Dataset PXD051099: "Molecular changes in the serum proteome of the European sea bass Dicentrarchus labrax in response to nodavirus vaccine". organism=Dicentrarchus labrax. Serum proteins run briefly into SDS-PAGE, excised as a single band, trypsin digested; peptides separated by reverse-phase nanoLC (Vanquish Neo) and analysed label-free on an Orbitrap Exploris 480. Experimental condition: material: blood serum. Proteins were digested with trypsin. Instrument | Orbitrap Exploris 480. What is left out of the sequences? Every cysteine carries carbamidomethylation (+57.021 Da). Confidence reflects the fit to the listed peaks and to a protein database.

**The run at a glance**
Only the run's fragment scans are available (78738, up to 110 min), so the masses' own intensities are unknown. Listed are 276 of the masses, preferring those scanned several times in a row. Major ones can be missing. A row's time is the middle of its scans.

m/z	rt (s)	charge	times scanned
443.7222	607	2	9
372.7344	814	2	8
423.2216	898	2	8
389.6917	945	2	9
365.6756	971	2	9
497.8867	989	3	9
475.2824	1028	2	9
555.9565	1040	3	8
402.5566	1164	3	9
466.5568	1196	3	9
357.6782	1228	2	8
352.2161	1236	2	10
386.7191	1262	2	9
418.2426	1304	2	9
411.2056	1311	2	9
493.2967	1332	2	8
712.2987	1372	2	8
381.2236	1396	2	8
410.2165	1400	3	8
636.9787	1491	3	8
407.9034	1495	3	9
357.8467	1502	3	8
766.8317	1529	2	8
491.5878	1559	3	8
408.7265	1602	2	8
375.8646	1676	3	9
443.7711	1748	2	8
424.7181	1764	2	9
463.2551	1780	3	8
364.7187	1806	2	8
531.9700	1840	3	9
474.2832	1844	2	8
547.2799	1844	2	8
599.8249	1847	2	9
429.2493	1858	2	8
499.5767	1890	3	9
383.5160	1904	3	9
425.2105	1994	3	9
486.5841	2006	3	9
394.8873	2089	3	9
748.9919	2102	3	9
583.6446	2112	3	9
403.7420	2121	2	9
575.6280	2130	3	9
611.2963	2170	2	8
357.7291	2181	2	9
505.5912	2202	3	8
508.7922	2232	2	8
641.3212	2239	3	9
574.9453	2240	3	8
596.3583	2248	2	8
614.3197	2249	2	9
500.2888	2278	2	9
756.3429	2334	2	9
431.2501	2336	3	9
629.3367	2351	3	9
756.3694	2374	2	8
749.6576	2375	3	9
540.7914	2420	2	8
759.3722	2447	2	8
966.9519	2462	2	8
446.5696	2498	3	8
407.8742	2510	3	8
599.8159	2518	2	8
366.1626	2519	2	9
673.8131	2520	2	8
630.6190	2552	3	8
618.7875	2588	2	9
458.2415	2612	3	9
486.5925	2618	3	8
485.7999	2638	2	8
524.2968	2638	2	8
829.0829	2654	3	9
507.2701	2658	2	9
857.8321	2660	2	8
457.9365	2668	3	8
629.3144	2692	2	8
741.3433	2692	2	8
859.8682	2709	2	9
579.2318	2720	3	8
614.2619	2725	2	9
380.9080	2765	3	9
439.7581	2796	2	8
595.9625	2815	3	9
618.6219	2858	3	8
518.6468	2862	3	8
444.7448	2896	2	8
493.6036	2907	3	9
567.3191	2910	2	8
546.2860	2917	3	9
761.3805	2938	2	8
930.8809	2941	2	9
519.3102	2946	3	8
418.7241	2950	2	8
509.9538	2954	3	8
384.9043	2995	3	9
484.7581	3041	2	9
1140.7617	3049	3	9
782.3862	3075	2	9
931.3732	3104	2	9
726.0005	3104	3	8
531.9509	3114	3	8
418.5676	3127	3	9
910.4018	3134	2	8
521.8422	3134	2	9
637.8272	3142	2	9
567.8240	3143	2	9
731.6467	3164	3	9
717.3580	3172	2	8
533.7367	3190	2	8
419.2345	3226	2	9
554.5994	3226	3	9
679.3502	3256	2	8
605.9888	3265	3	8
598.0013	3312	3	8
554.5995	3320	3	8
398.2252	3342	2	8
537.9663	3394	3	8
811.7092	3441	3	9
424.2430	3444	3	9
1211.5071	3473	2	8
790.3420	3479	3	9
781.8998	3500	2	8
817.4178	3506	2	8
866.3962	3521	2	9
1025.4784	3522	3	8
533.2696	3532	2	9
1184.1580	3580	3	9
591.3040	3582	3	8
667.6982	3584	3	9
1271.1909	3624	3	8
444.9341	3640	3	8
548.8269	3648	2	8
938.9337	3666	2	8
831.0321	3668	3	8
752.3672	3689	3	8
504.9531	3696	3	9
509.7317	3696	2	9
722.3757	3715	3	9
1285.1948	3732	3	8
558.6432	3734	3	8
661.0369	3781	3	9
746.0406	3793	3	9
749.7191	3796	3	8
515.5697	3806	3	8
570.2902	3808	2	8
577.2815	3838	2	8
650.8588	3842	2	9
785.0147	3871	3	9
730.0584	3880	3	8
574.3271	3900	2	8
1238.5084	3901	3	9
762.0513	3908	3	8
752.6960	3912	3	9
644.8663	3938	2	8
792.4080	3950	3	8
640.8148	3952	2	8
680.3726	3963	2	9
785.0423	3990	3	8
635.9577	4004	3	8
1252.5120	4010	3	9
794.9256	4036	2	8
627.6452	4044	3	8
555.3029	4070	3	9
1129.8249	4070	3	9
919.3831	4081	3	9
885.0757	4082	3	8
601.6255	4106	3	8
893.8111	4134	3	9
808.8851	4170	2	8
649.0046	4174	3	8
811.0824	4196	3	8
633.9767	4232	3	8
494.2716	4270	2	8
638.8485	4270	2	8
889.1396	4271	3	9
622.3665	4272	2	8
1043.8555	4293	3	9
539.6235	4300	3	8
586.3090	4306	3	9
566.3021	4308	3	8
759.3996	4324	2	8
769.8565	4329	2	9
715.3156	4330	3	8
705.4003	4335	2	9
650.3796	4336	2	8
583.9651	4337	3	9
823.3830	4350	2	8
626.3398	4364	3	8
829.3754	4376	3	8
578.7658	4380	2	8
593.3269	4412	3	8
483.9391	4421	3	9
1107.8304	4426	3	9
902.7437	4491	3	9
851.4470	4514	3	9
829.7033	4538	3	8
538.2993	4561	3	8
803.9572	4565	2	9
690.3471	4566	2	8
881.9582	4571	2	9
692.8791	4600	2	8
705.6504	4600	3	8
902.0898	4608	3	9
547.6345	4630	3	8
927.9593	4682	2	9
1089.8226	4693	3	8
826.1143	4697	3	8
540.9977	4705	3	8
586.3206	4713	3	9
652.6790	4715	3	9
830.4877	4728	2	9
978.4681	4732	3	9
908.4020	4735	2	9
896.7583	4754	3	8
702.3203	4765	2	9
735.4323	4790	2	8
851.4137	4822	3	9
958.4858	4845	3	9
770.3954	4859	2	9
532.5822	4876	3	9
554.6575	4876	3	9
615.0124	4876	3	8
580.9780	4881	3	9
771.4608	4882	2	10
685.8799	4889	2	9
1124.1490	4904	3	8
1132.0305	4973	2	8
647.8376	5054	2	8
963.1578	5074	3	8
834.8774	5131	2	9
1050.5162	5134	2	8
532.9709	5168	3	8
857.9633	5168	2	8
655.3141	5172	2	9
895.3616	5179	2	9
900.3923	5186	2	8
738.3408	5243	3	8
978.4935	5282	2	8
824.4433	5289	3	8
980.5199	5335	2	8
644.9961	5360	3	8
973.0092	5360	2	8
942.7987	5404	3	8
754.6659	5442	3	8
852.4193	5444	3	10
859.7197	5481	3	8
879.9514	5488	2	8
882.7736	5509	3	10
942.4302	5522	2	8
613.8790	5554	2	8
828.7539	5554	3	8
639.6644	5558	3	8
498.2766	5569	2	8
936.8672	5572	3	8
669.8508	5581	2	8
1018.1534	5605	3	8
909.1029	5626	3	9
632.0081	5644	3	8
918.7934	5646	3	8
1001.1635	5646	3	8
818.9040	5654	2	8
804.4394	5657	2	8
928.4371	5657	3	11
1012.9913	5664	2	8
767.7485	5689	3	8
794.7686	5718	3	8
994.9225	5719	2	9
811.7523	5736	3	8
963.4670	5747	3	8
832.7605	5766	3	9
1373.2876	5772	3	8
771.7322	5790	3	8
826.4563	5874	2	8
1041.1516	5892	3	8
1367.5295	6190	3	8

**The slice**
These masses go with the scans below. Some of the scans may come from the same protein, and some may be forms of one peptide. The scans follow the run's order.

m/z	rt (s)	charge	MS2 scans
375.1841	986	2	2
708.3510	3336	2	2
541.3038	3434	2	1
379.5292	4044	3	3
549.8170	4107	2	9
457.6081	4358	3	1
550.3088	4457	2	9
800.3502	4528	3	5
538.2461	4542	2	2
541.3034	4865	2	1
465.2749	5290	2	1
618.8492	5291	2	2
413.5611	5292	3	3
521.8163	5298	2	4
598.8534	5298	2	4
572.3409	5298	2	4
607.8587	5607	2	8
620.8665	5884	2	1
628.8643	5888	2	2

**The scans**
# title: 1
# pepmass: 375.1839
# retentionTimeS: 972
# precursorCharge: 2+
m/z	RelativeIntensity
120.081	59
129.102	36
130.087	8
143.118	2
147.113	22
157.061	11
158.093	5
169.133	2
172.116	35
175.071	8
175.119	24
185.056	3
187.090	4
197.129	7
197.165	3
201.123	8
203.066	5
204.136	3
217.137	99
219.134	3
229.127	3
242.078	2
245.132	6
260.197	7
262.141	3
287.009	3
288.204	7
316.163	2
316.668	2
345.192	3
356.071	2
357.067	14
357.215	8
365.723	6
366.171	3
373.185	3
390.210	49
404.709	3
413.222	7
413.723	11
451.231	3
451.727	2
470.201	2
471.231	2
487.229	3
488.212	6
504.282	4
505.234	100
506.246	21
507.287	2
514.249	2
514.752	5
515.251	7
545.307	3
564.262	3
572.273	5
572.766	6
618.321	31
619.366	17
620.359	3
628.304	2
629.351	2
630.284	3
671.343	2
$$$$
Annotation:
- 505.234: y5
- 217.137: a2
- 390.210: y4
- 618.321: y6
- 175.119: y1
- 245.132: b2
- 488.212: y5-NH3
- 158.093: y1-NH3
- 373.185: y4-NH3
- 229.127: y2-NH3
- 487.229: y5-H2O
- 316.163: y3-NH3
Peptide candidates:
- MIDGSAR (0.95)

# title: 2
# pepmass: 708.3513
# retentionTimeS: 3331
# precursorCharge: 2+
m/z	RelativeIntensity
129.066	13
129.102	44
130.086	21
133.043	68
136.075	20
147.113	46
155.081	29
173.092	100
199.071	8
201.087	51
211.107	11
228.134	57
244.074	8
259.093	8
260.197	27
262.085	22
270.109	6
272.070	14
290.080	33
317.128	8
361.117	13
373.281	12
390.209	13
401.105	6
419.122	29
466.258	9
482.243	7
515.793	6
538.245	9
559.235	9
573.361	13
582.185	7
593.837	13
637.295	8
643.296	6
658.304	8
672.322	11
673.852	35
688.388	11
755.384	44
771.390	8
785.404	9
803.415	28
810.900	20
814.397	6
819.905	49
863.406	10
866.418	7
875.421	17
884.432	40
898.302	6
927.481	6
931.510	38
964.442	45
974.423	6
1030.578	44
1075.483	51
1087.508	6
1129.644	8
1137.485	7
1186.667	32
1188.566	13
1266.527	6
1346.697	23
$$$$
Annotation:
- 228.134: b2
- 1075.483: y10
- 390.209: y4
- 1188.566: y11
- 211.107: b2-NH3
- 863.406: y8
- 538.245: y10^2+
Peptide candidates:
- VQLPDNMIDGSAR (0.75)

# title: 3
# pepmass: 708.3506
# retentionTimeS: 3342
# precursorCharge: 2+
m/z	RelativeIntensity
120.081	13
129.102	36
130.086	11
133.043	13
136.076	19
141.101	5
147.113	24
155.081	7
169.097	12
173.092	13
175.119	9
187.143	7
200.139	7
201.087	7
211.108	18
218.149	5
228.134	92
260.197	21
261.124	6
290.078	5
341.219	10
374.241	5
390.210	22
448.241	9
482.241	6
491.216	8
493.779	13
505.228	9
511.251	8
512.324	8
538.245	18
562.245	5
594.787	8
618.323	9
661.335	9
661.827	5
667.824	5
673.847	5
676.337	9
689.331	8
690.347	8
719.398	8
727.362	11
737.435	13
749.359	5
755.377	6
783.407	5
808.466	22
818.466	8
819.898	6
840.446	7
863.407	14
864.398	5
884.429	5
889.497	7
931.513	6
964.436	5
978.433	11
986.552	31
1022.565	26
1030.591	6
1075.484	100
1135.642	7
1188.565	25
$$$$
Compared with scan 1, the neutral mass is about 666.33 Da heavier. The peaks in common include scan 1's y1, y4 and y6.
Annotation:
- 1075.484: y10
- 228.134: b2
- 1188.565: y11
- 390.210: y4
- 211.108: b2-NH3
- 538.245: y10^2+
- 863.407: y8
- 978.433: y9
- 341.219: b3
- 175.119: y1
- 618.323: y6
- 594.787: y11^2+
- 200.139: a2
- 749.359: y7
Peptide candidates:
- VQLPDNMIDGSAR (0.99)

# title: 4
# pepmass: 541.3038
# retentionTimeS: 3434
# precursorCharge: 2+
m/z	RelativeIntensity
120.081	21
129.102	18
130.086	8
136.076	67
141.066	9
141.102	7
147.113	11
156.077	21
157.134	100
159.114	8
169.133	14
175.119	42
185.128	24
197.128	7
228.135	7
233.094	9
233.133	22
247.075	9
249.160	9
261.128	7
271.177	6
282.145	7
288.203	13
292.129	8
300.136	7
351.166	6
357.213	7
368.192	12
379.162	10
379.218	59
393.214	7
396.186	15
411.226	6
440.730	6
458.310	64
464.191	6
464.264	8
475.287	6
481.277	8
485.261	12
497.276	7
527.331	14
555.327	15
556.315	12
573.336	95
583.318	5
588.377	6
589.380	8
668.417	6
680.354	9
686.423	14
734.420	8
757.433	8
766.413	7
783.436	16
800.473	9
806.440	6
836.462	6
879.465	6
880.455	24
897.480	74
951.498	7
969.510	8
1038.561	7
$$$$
Annotation:
- 157.134: a2
- 573.336: y5
- 897.480: y8
- 458.310: y4
- 175.119: y1
- 880.455: y8-NH3
- 185.128: b2
- 783.436: y7
- 555.327: y5-H2O
- 396.186: b4
- 686.423: y6
- 288.203: y2
- 556.315: y5-NH3
- 368.192: a4
- 379.162: b4-NH3
- 228.135: int(LN)
- 282.145: b3-NH3
- 497.276: y9-NH3^2+
- 766.413: y7-NH3
- 271.177: a3
- 440.730: y8-NH3^2+
- 879.465: y8-H2O
Peptide candidates:
- ALNN(-17.03)LDGLLR (0.60)
- ALN(-17.03)NLDGLLR (0.15)

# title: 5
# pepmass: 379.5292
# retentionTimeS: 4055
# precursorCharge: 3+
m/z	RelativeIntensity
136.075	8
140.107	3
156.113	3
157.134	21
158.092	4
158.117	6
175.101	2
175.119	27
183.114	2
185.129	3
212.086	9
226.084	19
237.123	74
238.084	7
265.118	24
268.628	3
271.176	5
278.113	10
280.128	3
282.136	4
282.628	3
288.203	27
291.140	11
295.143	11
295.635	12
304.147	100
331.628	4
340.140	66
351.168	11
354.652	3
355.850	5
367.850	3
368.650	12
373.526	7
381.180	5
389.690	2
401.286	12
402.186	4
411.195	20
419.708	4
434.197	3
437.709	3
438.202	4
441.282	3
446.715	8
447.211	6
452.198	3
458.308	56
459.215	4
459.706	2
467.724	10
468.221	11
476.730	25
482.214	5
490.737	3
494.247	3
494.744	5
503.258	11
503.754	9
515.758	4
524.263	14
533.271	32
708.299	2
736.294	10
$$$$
Annotation:
- 458.308: y4
- 533.271: y9^2+
- 288.203: y2
- 175.119: y1
- 476.730: y8^2+
- 157.134: a2
- 411.195: y7-NH3^2+
- 524.263: y9-H2O^2+
- 401.286: y3
- 468.221: y8-NH3^2+
- 467.724: y8-H2O^2+
- 736.294: b7
- 373.526: p-H2O^3+
- 271.176: a3
- 355.850: y9^3+
- 158.092: y1-NH3
- 419.708: y7^2+
- 185.129: b2
- 441.282: y4-NH3
- 708.299: a7
Peptide candidates:
- ALNNLDGLLR with a calcium ion in place of two protons (+37.947 Da); the site is not settled (0.90)

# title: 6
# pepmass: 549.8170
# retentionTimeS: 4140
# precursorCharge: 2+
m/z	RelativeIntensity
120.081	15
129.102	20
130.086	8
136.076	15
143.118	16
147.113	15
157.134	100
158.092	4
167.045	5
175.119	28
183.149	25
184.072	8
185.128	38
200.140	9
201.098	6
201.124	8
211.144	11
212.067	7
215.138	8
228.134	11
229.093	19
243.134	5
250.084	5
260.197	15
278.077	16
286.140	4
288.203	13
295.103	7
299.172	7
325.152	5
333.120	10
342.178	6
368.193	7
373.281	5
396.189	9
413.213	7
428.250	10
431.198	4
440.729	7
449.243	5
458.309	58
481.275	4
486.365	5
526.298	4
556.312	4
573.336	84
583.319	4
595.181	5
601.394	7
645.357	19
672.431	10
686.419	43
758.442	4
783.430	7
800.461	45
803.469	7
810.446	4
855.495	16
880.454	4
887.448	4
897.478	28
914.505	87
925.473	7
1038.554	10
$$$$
Against scan 5, the neutral mass is about 37.95 Da lighter. Recurring here: that scan's b2, y1, y2 and y4.
Annotation:
- 157.134: a2
- 914.505: y8
- 573.336: y5
- 458.309: y4
- 800.461: y7
- 686.419: y6
- 185.128: b2
- 897.478: y8-NH3
- 175.119: y1
- 229.093: int(NN)
- 288.203: y2
- 228.134: int(LN)
- 200.140: int(LN-CO)
- 396.189: b4-NH3
- 299.172: b3
- 413.213: b4
- 783.430: y7-NH3
- 201.098: int(NN-CO)
- 342.178: int(LNN)
- 449.243: y8-NH3^2+
- 158.092: y1-NH3
- 286.140: int(LDG)
- 526.298: b5
- 556.312: y5-NH3
Peptide candidates:
- ALNNLDGLLR (0.99)

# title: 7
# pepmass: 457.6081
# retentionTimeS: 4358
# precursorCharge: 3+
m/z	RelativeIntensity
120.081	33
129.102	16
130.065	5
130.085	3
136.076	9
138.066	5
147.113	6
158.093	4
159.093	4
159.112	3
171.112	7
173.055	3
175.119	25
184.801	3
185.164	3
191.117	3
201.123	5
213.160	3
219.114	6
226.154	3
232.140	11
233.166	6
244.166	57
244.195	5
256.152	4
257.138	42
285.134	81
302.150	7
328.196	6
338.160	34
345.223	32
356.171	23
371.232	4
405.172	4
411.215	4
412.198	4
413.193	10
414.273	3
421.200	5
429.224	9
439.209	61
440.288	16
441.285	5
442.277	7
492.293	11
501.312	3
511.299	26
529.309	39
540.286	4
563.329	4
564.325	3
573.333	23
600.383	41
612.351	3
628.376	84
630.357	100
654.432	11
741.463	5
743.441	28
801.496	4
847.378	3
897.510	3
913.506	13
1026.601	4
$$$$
Annotation:
- 630.357: y6
- 628.376: b6
- 600.383: a6
- 529.309: b5
- 345.223: y3
- 743.441: y7
- 511.299: b5-H2O
- 175.119: y1
- 573.333: y5
- 913.506: b9
- 232.140: y2
- 442.277: b4
- 171.112: int(LG)
- 328.196: y3-NH3
- 741.463: b7
- 441.285: y4-NH3
- 201.123: int(LS)
- 256.152: b5-H2O^2+
- 563.329: y11-H2O^2+
- 158.093: y1-NH3
- 1026.601: b10
- 371.232: b7^2+
- 213.160: int(VL)
- 501.312: a5
- 612.351: y6-H2O
- 185.164: int(VL-CO)
- 173.055: int(GD)
Peptide candidates:
- RATLSVLGDILGR (0.99)

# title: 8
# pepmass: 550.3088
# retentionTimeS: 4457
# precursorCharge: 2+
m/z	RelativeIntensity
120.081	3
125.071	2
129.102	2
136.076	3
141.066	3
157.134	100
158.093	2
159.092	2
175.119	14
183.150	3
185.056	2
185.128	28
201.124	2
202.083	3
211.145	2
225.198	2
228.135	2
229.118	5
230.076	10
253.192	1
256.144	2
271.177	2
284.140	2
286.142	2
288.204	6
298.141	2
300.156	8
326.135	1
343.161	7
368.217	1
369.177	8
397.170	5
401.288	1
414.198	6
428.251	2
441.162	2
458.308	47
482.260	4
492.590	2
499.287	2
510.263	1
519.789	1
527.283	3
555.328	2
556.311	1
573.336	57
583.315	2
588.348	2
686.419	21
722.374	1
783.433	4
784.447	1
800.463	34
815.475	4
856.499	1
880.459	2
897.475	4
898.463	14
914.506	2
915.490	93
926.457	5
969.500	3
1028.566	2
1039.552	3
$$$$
Relative to scan 6, the neutral mass is about 0.98 Da heavier. Recurring here: scan 6's b2, y1, y2, y4, y5, y6 and y7. Shifted by that mass: that scan's b3 to 300.156, b4 to 414.198, b5 to 527.283, y8 to 915.490.
Annotation:
- 157.134: a2
- 915.490: y8
- 573.336: y5
- 458.308: y4
- 800.463: y7
- 185.128: b2
- 686.419: y6
- 898.463: y8-NH3
- 175.119: y1
- 230.076: int(N(+0.98)N)
- 300.156: b3
- 343.161: int(LN(+0.98)N)
- 288.204: y2
- 414.198: b4
- 397.170: b4-NH3
- 229.118: int(LN(+0.98))
- 897.475: y8-H2O
- 783.433: y7-NH3
- 202.083: int(N(+0.98)N-CO)
- 527.283: b5
- 271.177: y2-NH3
- 228.135: int(NL)
- 201.124: int(LN(+0.98)-CO)
- 286.142: int(LDG)
- 158.093: y1-NH3
- 499.287: a5
- 1028.566: y9
- 555.328: y5-H2O
- 556.311: y5-NH3
- 401.288: y3
Peptide candidates:
- ALN(+0.98)NLDGLLR (0.99)

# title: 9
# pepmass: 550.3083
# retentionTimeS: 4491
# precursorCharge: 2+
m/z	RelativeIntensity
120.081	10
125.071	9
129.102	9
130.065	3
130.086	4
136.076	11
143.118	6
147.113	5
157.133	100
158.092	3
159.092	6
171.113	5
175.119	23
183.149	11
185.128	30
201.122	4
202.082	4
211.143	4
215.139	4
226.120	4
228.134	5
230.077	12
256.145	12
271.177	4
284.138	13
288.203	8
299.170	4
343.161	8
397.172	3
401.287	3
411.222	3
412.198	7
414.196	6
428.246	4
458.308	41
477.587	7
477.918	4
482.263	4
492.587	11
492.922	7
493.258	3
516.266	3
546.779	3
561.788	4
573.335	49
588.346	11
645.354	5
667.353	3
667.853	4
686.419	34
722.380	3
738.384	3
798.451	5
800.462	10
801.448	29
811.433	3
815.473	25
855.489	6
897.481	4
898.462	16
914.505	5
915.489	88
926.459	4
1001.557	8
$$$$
The same precursor as scan 8. A modification may sit on another residue here, which would move the fragments between the two sites. The peaks in common include that scan's b4, y1, y2, y3, y4, y5, y6 and y8.
Annotation:
- 157.133: a2
- 915.489: y8
- 573.335: y5
- 458.308: y4
- 686.419: y6
- 185.128: b2
- 801.448: y7
- 175.119: y1
- 898.462: y8-NH3
- 230.077: int(NN(+0.98))
- 288.203: y2
- 343.161: int(LNN(+0.98))
- 414.196: b4
- 143.118: int(GL-CO)
- 171.113: int(GL)
- 228.134: int(LN)
- 299.170: b3
- 897.481: y8-H2O
- 271.177: a3
- 202.082: int(NN(+0.98)-CO)
- 158.092: y1-NH3
- 397.172: b4-NH3
- 401.287: y3
Peptide candidates:
- ALNN(+0.98)LDGLLR (0.95)

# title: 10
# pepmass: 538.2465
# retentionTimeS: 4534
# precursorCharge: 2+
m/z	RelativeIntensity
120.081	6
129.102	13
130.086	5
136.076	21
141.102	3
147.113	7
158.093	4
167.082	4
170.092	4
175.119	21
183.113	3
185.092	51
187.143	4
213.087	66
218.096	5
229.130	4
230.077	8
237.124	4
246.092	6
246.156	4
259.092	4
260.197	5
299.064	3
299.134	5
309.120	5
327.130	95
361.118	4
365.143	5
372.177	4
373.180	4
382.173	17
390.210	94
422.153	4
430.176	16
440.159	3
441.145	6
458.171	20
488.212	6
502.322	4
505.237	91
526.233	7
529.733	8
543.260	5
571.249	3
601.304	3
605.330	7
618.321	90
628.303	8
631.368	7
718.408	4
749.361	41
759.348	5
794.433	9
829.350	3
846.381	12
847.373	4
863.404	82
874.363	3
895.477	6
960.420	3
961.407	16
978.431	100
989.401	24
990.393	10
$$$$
Relative to scan 1, the neutral mass is about 326.13 Da heavier. The peaks in common include scan 1's y1, y4, y5 and y6. Moved by the same mass: scan 1's b2 to 571.249 (b5 here).
Annotation:
- 978.431: y9
- 327.130: b3
- 390.210: y4
- 505.237: y5
- 618.321: y6
- 863.404: y8
- 213.087: b2
- 185.092: a2
- 749.361: y7
- 175.119: y1
- 458.171: b4
- 961.407: y9-NH3
- 430.176: a4
- 846.381: y8-NH3
- 529.733: p-NH3^2+
- 230.077: int(DN)
- 488.212: y5-NH3
- 441.145: b4-NH3
- 246.092: int(NM)
- 218.096: int(NM-CO)
- 299.134: a3
- 543.260: a5
- 309.120: b3-H2O
- 158.093: y1-NH3
- 246.156: y2
- 229.130: y2-NH3
- 373.180: y4-NH3
- 361.118: int(DNM)
- 440.159: b4-H2O
- 571.249: b5
- 960.420: y9-H2O
Peptide candidates:
- PDNMIDGSAR (0.99)

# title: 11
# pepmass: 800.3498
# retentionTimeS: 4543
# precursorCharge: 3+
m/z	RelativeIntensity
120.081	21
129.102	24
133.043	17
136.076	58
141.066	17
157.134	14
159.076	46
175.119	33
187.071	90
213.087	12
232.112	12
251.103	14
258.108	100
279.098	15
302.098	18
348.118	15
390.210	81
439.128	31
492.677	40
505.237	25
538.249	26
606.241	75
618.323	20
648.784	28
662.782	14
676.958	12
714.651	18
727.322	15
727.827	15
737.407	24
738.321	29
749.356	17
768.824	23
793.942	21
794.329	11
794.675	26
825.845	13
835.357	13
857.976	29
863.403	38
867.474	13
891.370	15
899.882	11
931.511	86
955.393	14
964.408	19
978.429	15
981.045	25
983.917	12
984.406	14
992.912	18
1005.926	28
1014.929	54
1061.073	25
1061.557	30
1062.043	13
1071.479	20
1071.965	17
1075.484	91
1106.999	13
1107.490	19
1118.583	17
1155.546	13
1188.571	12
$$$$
Relative to scan 3, the neutral mass is about 983.34 Da heavier. Recurring here: scan 3's y4, y6, y7, y8, y9, y10, y10^2+ and y11.
Annotation:
- 258.108: b3
- 1075.484: y10
- 187.071: b2
- 390.210: y4
- 1014.929: y18^2+
- 159.076: a2
- 863.403: y8
- 175.119: y1
- 1005.926: y18-H2O^2+
- 794.675: p-NH3^3+
- 538.249: y10^2+
- 505.237: y5
- 1071.479: y19^2+
- 618.323: y6
- 964.408: y17^2+
- 714.651: y19^3+
- 749.356: y7
- 891.370: y16-NH3^2+
- 978.429: y9
- 955.393: y17-H2O^2+
- 1106.999: y20^2+
- 835.357: y15^2+
- 1188.571: y11
- 213.087: int(PD)
- 899.882: y16^2+
Peptide candidates:
- GEALTEETDVQLPDNMIDGSAR, carrying a calcium ion in place of two protons (+37.947 Da) at an undetermined site (0.90)

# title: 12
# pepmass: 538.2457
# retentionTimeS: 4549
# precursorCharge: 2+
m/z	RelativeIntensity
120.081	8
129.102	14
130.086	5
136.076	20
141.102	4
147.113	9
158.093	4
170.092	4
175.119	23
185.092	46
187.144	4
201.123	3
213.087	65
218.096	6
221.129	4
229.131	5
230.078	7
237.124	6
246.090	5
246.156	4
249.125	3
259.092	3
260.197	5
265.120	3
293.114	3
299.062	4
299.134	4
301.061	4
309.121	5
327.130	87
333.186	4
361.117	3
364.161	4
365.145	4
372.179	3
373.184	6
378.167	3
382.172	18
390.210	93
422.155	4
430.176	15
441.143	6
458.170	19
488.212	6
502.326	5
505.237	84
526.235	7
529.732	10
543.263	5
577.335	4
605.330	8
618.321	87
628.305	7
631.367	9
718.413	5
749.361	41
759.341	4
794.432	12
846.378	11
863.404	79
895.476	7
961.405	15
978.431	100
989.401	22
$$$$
Same precursor as scan 10 and at about the same time. Shared peaks include that scan's y1, y2, y4, y5, y6, y7, y8 and y9.
Annotation:
- 978.431: y9
- 390.210: y4
- 327.130: b3
- 618.321: y6
- 505.237: y5
- 863.404: y8
- 213.087: b2
- 185.092: a2
- 749.361: y7
- 175.119: y1
- 458.170: b4
- 961.405: y9-NH3
- 430.176: a4
- 846.378: y8-NH3
- 529.732: p-NH3^2+
- 230.078: int(DN)
- 441.143: b4-NH3
- 488.212: y5-NH3
- 373.184: y4-NH3
- 218.096: int(NM-CO)
- 246.090: int(NM)
- 229.131: y2-NH3
- 309.121: b3-H2O
- 299.134: a3
- 158.093: y1-NH3
- 333.186: y3
- 246.156: y2
- 361.117: int(DNM)
Peptide candidates:
- PDNMIDGSAR (0.99)

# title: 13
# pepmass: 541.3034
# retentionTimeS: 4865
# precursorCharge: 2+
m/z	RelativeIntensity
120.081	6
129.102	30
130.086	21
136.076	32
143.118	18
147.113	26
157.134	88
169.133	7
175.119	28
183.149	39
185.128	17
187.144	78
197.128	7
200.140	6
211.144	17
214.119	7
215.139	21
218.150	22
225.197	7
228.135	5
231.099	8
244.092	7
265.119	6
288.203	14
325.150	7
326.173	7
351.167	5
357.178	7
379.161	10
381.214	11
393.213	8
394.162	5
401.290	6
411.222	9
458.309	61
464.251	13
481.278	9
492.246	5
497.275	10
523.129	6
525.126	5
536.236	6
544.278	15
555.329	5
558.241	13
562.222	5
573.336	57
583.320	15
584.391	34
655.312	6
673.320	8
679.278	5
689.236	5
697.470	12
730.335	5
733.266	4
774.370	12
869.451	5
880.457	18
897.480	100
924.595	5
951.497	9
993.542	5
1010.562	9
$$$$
Against scan 6, this peptide measures about 17.03 Da lighter. Recurring here: scan 6's b2, y1, y2, y4 and y5. Shifted by that mass: that scan's y8 to 897.480.
Annotation:
- 897.480: y8
- 157.134: a2
- 458.309: y4
- 573.336: y5
- 175.119: y1
- 880.457: y8-NH3
- 185.128: b2
- 288.203: y2
- 497.275: y9-NH3^2+
- 379.161: b4-NH3
- 1010.562: y9
- 325.150: int(LN(-17.03)N)
- 265.119: b3-NH3
- 401.290: y3
- 200.140: int(NL-CO)
- 555.329: y5-H2O
- 993.542: y9-NH3
- 492.246: b5-NH3
- 228.135: int(NL)
Peptide candidates:
- ALN(-17.03)NLDGLLR (0.55)
- ALNN(-17.03)LDGLLR (0.15)

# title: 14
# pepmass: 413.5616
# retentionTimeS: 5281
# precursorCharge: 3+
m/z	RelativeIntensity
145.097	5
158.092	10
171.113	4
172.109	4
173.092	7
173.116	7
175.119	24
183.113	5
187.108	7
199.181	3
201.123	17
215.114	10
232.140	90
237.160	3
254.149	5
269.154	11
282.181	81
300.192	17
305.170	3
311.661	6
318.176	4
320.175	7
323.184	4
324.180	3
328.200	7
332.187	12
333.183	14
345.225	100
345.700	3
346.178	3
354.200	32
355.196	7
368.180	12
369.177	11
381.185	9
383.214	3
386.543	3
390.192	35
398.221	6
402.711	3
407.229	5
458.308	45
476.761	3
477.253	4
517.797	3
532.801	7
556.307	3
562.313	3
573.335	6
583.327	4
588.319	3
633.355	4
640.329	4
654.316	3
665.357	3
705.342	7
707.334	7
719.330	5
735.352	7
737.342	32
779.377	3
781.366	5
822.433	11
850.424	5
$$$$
Compared with scan 7, this peptide measures about 132.14 Da lighter. Shared peaks include that scan's y1, y2 and y3. Shifted by that mass: that scan's b9 to 781.366 (b8 here).
Annotation:
- 345.225: y3
- 232.140: y2
- 282.181: int(LSV-H2O)
- 458.308: y4
- 175.119: y1
- 201.123: int(LS)
- 300.192: int(LSV)
- 215.114: y2-NH3
- 158.092: y1-NH3
- 173.092: b2
- 355.196: b4-H2O
- 187.108: int(SV)
- 173.116: y3^2+
- 328.200: y3-NH3
- 145.097: a2
- 781.366: b8
- 183.113: int(LS-H2O)
- 171.113: int(LG)
- 477.253: y9^2+
- 654.316: y6
Peptide candidates:
- ATLSVLGDILGR and an aluminium ion in place of three protons (+23.958 Da), position not fixed by the fragments (0.90)

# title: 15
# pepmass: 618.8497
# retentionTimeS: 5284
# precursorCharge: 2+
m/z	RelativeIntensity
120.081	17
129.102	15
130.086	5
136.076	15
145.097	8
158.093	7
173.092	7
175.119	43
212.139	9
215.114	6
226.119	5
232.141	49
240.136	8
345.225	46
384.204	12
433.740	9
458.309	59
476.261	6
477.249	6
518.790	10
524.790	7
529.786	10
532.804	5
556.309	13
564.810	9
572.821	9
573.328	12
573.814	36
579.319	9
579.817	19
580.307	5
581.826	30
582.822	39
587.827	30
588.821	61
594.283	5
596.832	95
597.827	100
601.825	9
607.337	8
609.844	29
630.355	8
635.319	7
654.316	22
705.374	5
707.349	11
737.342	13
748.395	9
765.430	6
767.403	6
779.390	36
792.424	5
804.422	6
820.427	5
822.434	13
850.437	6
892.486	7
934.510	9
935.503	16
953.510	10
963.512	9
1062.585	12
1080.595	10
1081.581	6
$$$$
Annotation: none
Peptide candidates: no reliable match

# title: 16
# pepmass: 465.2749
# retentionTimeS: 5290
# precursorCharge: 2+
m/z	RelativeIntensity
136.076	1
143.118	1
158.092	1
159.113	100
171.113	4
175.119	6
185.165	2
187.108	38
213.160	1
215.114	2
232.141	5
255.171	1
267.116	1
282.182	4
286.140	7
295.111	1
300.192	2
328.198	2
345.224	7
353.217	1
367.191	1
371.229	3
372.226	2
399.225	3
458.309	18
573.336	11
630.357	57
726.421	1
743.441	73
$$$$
Compared with scan 7, this peptide measures about 441.27 Da lighter. The peaks in common include scan 7's y1, y2, y3, y5, y6 and y7. Moved by the same mass: scan 7's b6 to 187.108 (b2 here), b7 to 300.192 (b3 here).
Annotation:
- 159.113: a2
- 743.441: y7
- 630.357: y6
- 187.108: b2
- 458.309: y4
- 573.336: y5
- 345.224: y3
- 286.140: int(LGD)
- 175.119: y1
- 232.141: y2
- 171.113: int(LG)
- 282.182: b3-H2O
- 399.225: int(LGDI)
- 215.114: y2-NH3
- 328.198: y3-NH3
- 185.165: int(VL-CO)
- 372.226: y7^2+
- 300.192: b3
- 726.421: y7-NH3
- 158.092: y1-NH3
- 143.118: int(LG-CO)
- 213.160: int(VL)
Peptide candidates:
- SVLGDILGR (0.99)

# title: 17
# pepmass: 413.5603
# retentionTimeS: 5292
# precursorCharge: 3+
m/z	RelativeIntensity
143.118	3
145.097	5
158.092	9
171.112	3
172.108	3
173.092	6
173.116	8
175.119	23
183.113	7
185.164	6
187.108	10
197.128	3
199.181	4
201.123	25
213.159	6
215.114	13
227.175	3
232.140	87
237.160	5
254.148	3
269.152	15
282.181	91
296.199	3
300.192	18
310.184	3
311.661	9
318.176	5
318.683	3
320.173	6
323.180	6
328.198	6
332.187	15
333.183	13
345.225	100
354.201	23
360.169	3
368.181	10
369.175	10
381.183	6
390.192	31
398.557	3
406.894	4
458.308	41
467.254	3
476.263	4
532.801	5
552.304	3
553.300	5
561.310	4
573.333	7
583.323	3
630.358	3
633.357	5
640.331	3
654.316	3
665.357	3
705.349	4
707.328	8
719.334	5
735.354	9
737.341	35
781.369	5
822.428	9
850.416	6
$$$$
The same precursor as scan 14 and at about the same time. Recurring here: that scan's b2, b8, y1, y2, y3, y3^2+, y4 and y6.
Annotation:
- 345.225: y3
- 282.181: int(LSV-H2O)
- 232.140: y2
- 458.308: y4
- 175.119: y1
- 300.192: int(LSV)
- 215.114: y2-NH3
- 158.092: y1-NH3
- 173.116: y3^2+
- 328.198: y3-NH3
- 173.092: b2
- 781.369: b8
- 145.097: a2
- 654.316: y6
Peptide candidates:
- ATLSVLGDILGR, carrying an aluminium ion in place of three protons (+23.958 Da) at an undetermined site (0.90)

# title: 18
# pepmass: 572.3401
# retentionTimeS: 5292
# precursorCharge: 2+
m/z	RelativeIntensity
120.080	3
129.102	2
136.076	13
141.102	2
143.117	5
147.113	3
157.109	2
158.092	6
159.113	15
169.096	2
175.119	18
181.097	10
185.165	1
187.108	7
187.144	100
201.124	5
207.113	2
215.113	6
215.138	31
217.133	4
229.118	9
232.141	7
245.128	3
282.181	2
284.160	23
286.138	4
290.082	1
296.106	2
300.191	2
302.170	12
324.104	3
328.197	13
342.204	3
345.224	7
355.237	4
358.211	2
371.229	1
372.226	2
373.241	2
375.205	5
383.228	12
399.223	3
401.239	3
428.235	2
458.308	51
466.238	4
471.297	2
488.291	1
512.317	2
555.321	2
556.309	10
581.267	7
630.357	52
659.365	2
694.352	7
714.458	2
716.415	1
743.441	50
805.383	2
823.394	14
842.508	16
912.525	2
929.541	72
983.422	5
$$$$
Compared with scan 16, this peptide measures about 214.13 Da heavier. Shared peaks include scan 16's y1, y2, y3, y4, y6, y7 and y7^2+. Shifted by that mass: scan 16's b2 to 401.239 (b4 here).
Annotation:
- 187.144: a2
- 929.541: y9
- 630.357: y6
- 458.308: y4
- 743.441: y7
- 215.138: b2
- 284.160: b3-H2O
- 175.119: y1
- 842.508: y8
- 159.113: int(SV-CO)
- 328.197: y3-NH3
- 302.170: b3
- 383.228: b4-H2O
- 556.309: y5-NH3
- 229.118: int(DI)
- 232.141: y2
- 187.108: int(SV)
- 345.224: y3
- 215.113: y2-NH3
- 158.092: y1-NH3
- 201.124: int(LS)
- 286.138: int(LGD)
- 342.204: int(DIL)
- 399.223: int(LGDI)
- 401.239: b4
- 300.191: int(LSV)
- 282.181: int(LSV-H2O)
- 555.321: y5-H2O
- 372.226: y7^2+
- 373.241: a4
- 157.109: y1-H2O
- 169.096: int(SV-H2O)
Peptide candidates:
- TLSVLGDILGR (0.99)

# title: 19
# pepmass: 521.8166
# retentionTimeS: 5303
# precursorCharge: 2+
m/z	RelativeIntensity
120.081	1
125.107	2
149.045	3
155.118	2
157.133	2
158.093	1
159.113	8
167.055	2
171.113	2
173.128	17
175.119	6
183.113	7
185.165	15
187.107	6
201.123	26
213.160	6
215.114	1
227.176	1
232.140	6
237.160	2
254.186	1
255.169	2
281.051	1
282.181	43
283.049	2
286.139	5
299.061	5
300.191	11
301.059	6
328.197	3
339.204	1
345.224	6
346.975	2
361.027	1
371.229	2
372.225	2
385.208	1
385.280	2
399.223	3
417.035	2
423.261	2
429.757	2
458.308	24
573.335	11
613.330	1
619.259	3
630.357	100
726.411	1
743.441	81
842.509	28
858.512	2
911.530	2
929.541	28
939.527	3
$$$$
Compared with scan 18, this peptide measures about 101.05 Da lighter. Shared peaks include scan 18's y2, y3, y4, y6, y7, y7^2+, y8 and y9. Shifted by that mass: that scan's b3 to 201.123 (b2 here), b4 to 300.191 (b3 here).
Annotation:
- 630.357: y6
- 743.441: y7
- 282.181: b3-H2O
- 929.541: y9
- 842.509: y8
- 201.123: b2
- 458.308: y4
- 173.128: a2
- 185.165: int(VL-CO)
- 300.191: b3
- 573.335: y5
- 159.113: int(SV-CO)
- 183.113: b2-H2O
- 345.224: y3
- 213.160: int(VL)
- 232.140: y2
- 187.107: int(SV)
- 175.119: y1
- 286.139: int(LGD)
- 399.223: int(LGDI)
- 328.197: y3-NH3
- 372.225: y7^2+
- 911.530: y9-H2O
- 171.113: int(LG)
- 158.093: y1-NH3
- 215.114: y2-NH3
- 227.176: int(IL)
- 613.330: y6-NH3
- 385.208: int(VLGD)
- 726.411: y7-NH3
Peptide candidates:
- LSVLGDILGR (0.99)

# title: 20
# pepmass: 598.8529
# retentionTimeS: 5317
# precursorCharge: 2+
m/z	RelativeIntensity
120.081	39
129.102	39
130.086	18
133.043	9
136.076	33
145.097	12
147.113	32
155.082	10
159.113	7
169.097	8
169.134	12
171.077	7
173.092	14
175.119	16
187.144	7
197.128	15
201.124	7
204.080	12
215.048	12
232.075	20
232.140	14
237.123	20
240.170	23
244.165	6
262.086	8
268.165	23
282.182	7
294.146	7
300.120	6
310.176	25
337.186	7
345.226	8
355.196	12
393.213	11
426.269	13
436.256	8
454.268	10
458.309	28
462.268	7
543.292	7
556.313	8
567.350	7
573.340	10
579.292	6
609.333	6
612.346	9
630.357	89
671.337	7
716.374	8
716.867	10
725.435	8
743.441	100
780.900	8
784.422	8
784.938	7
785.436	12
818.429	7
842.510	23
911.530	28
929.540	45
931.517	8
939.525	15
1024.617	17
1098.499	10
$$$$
Compared with scan 17, this peptide measures about 41.97 Da lighter. Shared peaks include that scan's b2, y1, y2, y3 and y4.
Annotation:
- 743.441: y7
- 630.357: y6
- 911.530: y9
- 458.309: y4
- 842.510: y8
- 268.165: b3-H2O
- 1024.617: y10
- 175.119: y1
- 173.092: b2
- 232.140: y2
- 426.269: a5
- 145.097: a2
- 355.196: b4
- 573.340: y5
- 155.082: b2-H2O
- 454.268: b5
- 612.346: y6-H2O
- 345.226: y3
- 556.313: y5-NH3
- 169.097: int(S(-18.01)V)
- 725.435: y7-H2O
- 436.256: b5-H2O
- 282.182: int(LS(-18.01)V)
- 567.350: b6
- 337.186: b4-H2O
Peptide candidates:
- ATLS(-18.01)VLGDILGR (0.85)

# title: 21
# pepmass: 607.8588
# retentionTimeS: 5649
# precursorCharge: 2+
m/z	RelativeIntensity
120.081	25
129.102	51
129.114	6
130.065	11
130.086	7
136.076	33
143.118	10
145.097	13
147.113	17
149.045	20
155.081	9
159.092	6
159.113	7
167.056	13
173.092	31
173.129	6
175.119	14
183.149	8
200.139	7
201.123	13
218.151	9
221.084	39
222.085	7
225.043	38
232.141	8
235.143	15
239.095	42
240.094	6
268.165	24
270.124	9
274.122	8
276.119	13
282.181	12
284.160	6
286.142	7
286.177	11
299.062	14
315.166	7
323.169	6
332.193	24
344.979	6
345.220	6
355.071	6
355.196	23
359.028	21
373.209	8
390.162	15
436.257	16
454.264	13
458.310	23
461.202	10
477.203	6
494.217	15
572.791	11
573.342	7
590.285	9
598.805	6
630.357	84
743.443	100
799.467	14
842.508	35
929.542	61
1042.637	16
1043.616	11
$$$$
Relative to scan 20, the neutral mass is about 18.01 Da heavier. Recurring here: scan 20's b2, y1, y2, y4, y5, y6, y7 and y8. Moved by the same mass: scan 20's b4 to 373.209, y9 to 929.542, y10 to 1042.637.
Annotation:
- 743.443: y7
- 630.357: y6
- 929.542: y9
- 842.508: y8
- 173.092: b2
- 268.165: b3-H2O
- 458.310: y4
- 355.196: b4-H2O
- 1042.637: y10
- 175.119: y1
- 454.264: b5-H2O
- 145.097: a2
- 201.123: int(LS)
- 286.177: b3
- 155.081: b2-H2O
- 232.141: y2
- 373.209: b4
- 286.142: int(LGD)
- 573.342: y5
- 173.129: int(LS-CO)
- 129.114: Imm-R
Peptide candidates:
- ATLSVLGDILGR (0.99)

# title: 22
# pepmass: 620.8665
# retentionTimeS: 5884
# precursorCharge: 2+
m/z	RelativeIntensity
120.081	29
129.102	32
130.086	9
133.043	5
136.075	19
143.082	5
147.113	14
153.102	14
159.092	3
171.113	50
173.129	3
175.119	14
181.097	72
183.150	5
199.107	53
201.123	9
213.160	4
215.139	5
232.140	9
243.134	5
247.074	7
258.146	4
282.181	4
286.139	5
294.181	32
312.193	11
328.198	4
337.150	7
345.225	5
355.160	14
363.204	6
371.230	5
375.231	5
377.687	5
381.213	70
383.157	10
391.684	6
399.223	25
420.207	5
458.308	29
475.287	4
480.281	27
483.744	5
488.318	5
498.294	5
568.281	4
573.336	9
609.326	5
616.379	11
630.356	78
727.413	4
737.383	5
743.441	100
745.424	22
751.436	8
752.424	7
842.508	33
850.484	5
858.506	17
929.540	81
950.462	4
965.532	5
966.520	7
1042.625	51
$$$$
Relative to scan 21, this peptide measures about 26.02 Da heavier. Recurring here: that scan's y2, y4, y5, y6, y7, y8, y9 and y10. Shifted by that mass: that scan's b2 to 199.107, b3 to 312.193, b4 to 399.223.
Annotation:
- 743.441: y7
- 929.540: y9
- 630.356: y6
- 181.097: b2-H2O
- 381.213: b4-H2O
- 199.107: b2
- 1042.625: y10
- 171.113: a2
- 842.508: y8
- 294.181: b3-H2O
- 458.308: y4
- 480.281: b5-H2O
- 399.223: b4
- 175.119: y1
- 312.193: b3
- 201.123: int(LS)
- 573.336: y5
- 232.140: y2
- 498.294: b5
- 286.139: int(LGD)
- 345.225: y3
- 215.139: int(TL)
- 371.230: a4
- 213.160: int(VL)
- 328.198: y3-NH3
- 173.129: int(LS-CO)
Peptide candidates:
- (+26.02)-ATLSVLGDILGR (0.85)

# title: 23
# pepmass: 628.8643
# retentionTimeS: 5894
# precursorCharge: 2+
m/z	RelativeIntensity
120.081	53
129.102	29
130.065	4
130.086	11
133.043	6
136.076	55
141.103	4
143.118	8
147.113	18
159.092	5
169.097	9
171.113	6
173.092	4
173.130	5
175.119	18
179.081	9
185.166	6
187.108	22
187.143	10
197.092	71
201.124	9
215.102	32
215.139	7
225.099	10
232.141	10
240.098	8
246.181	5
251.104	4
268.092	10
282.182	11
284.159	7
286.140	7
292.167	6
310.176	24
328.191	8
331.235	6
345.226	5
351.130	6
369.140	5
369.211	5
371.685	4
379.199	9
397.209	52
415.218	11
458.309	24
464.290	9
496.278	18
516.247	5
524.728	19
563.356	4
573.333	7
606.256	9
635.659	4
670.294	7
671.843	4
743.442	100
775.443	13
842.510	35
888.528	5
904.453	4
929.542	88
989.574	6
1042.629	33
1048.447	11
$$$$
Compared with scan 21, the neutral mass is about 42.01 Da heavier. Shared peaks include that scan's y1, y2, y4, y5, y7, y8, y9 and y10. Moved by the same mass: scan 21's b2 to 215.102, b3 to 328.191, b4 to 415.218.
Annotation:
- 743.442: y7
- 929.542: y9
- 197.092: b2-H2O
- 397.209: b4-H2O
- 842.510: y8
- 1042.629: y10
- 215.102: b2
- 458.309: y4
- 310.176: b3-H2O
- 187.108: a2
- 496.278: b5-H2O
- 175.119: y1
- 415.218: b4
- 187.143: int(TL-CO)
- 232.141: y2
- 201.124: int(LS)
- 143.118: int(LG-CO)
- 328.191: b3
- 573.333: y5
- 215.139: int(TL)
- 286.140: int(LGD)
- 171.113: int(LG)
- 345.226: y3
- 173.130: int(LS-CO)
Peptide candidates:
- (+42.01)-ATLSVLGDILGR (0.90)

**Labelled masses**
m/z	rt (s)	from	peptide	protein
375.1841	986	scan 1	MIDGSAR	Alpha-2-macroglobulin (A0A8P4G730)
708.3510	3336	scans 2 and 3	VQLPDNMIDGSAR	Alpha-2-macroglobulin (A0A8P4G730)
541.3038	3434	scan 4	ALNN(-17.03)LDGLLR (uncertain)	Alpha-2-macroglobulin (A0A8P4G730), if the peptide is right
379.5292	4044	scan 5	ALNNLDGLLR with a calcium ion in place of two protons (+37.947 Da) (unlocalised)	Alpha-2-macroglobulin (A0A8P4G730)
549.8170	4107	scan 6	ALNNLDGLLR	Alpha-2-macroglobulin (A0A8P4G730)
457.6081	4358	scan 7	RATLSVLGDILGR	Alpha-2-macroglobulin (A0A8P4G730)
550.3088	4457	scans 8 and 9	ALN(+0.98)NLDGLLR	Alpha-2-macroglobulin (A0A8P4G730)
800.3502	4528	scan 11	GEALTEETDVQLPDNMIDGSAR, carrying a calcium ion in place of two protons (+37.947 Da) at an undetermined site	Alpha-2-macroglobulin (A0A8P4G730)
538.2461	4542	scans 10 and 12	PDNMIDGSAR	Alpha-2-macroglobulin (A0A8P4G730)
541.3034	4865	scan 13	ALN(-17.03)NLDGLLR (uncertain)	Alpha-2-macroglobulin (A0A8P4G730), if the peptide is right
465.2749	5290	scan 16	SVLGDILGR	Alpha-2-macroglobulin (A0A8P4G730)
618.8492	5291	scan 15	unknown	-
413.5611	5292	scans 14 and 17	ATLSVLGDILGR, carrying an aluminium ion in place of three protons (+23.958 Da) at an undetermined site	Alpha-2-macroglobulin (A0A8P4G730)
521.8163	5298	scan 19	LSVLGDILGR	Alpha-2-macroglobulin (A0A8P4G730)
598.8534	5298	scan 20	ATLS(-18.01)VLGDILGR	Alpha-2-macroglobulin (A0A8P4G730)
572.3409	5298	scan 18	TLSVLGDILGR	Alpha-2-macroglobulin (A0A8P4G730)
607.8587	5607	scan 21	ATLSVLGDILGR	Alpha-2-macroglobulin (A0A8P4G730)
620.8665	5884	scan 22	(+26.02)-ATLSVLGDILGR	Alpha-2-macroglobulin (A0A8P4G730)
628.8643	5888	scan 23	(+42.01)-ATLSVLGDILGR	Alpha-2-macroglobulin (A0A8P4G730)

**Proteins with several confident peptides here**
- Scans 1, 3, 5, 6, 7, 8, 9, 10, 11, 12, 14, 16, 17, 18, 19, 20, 21, 22 and 23: 10 peptides of Alpha-2-macroglobulin (LOC127362165, A0A8P4G730). These scans cover residues 938-981 of its 1460 residues. Scans 2, 4 and 13 may belong here too.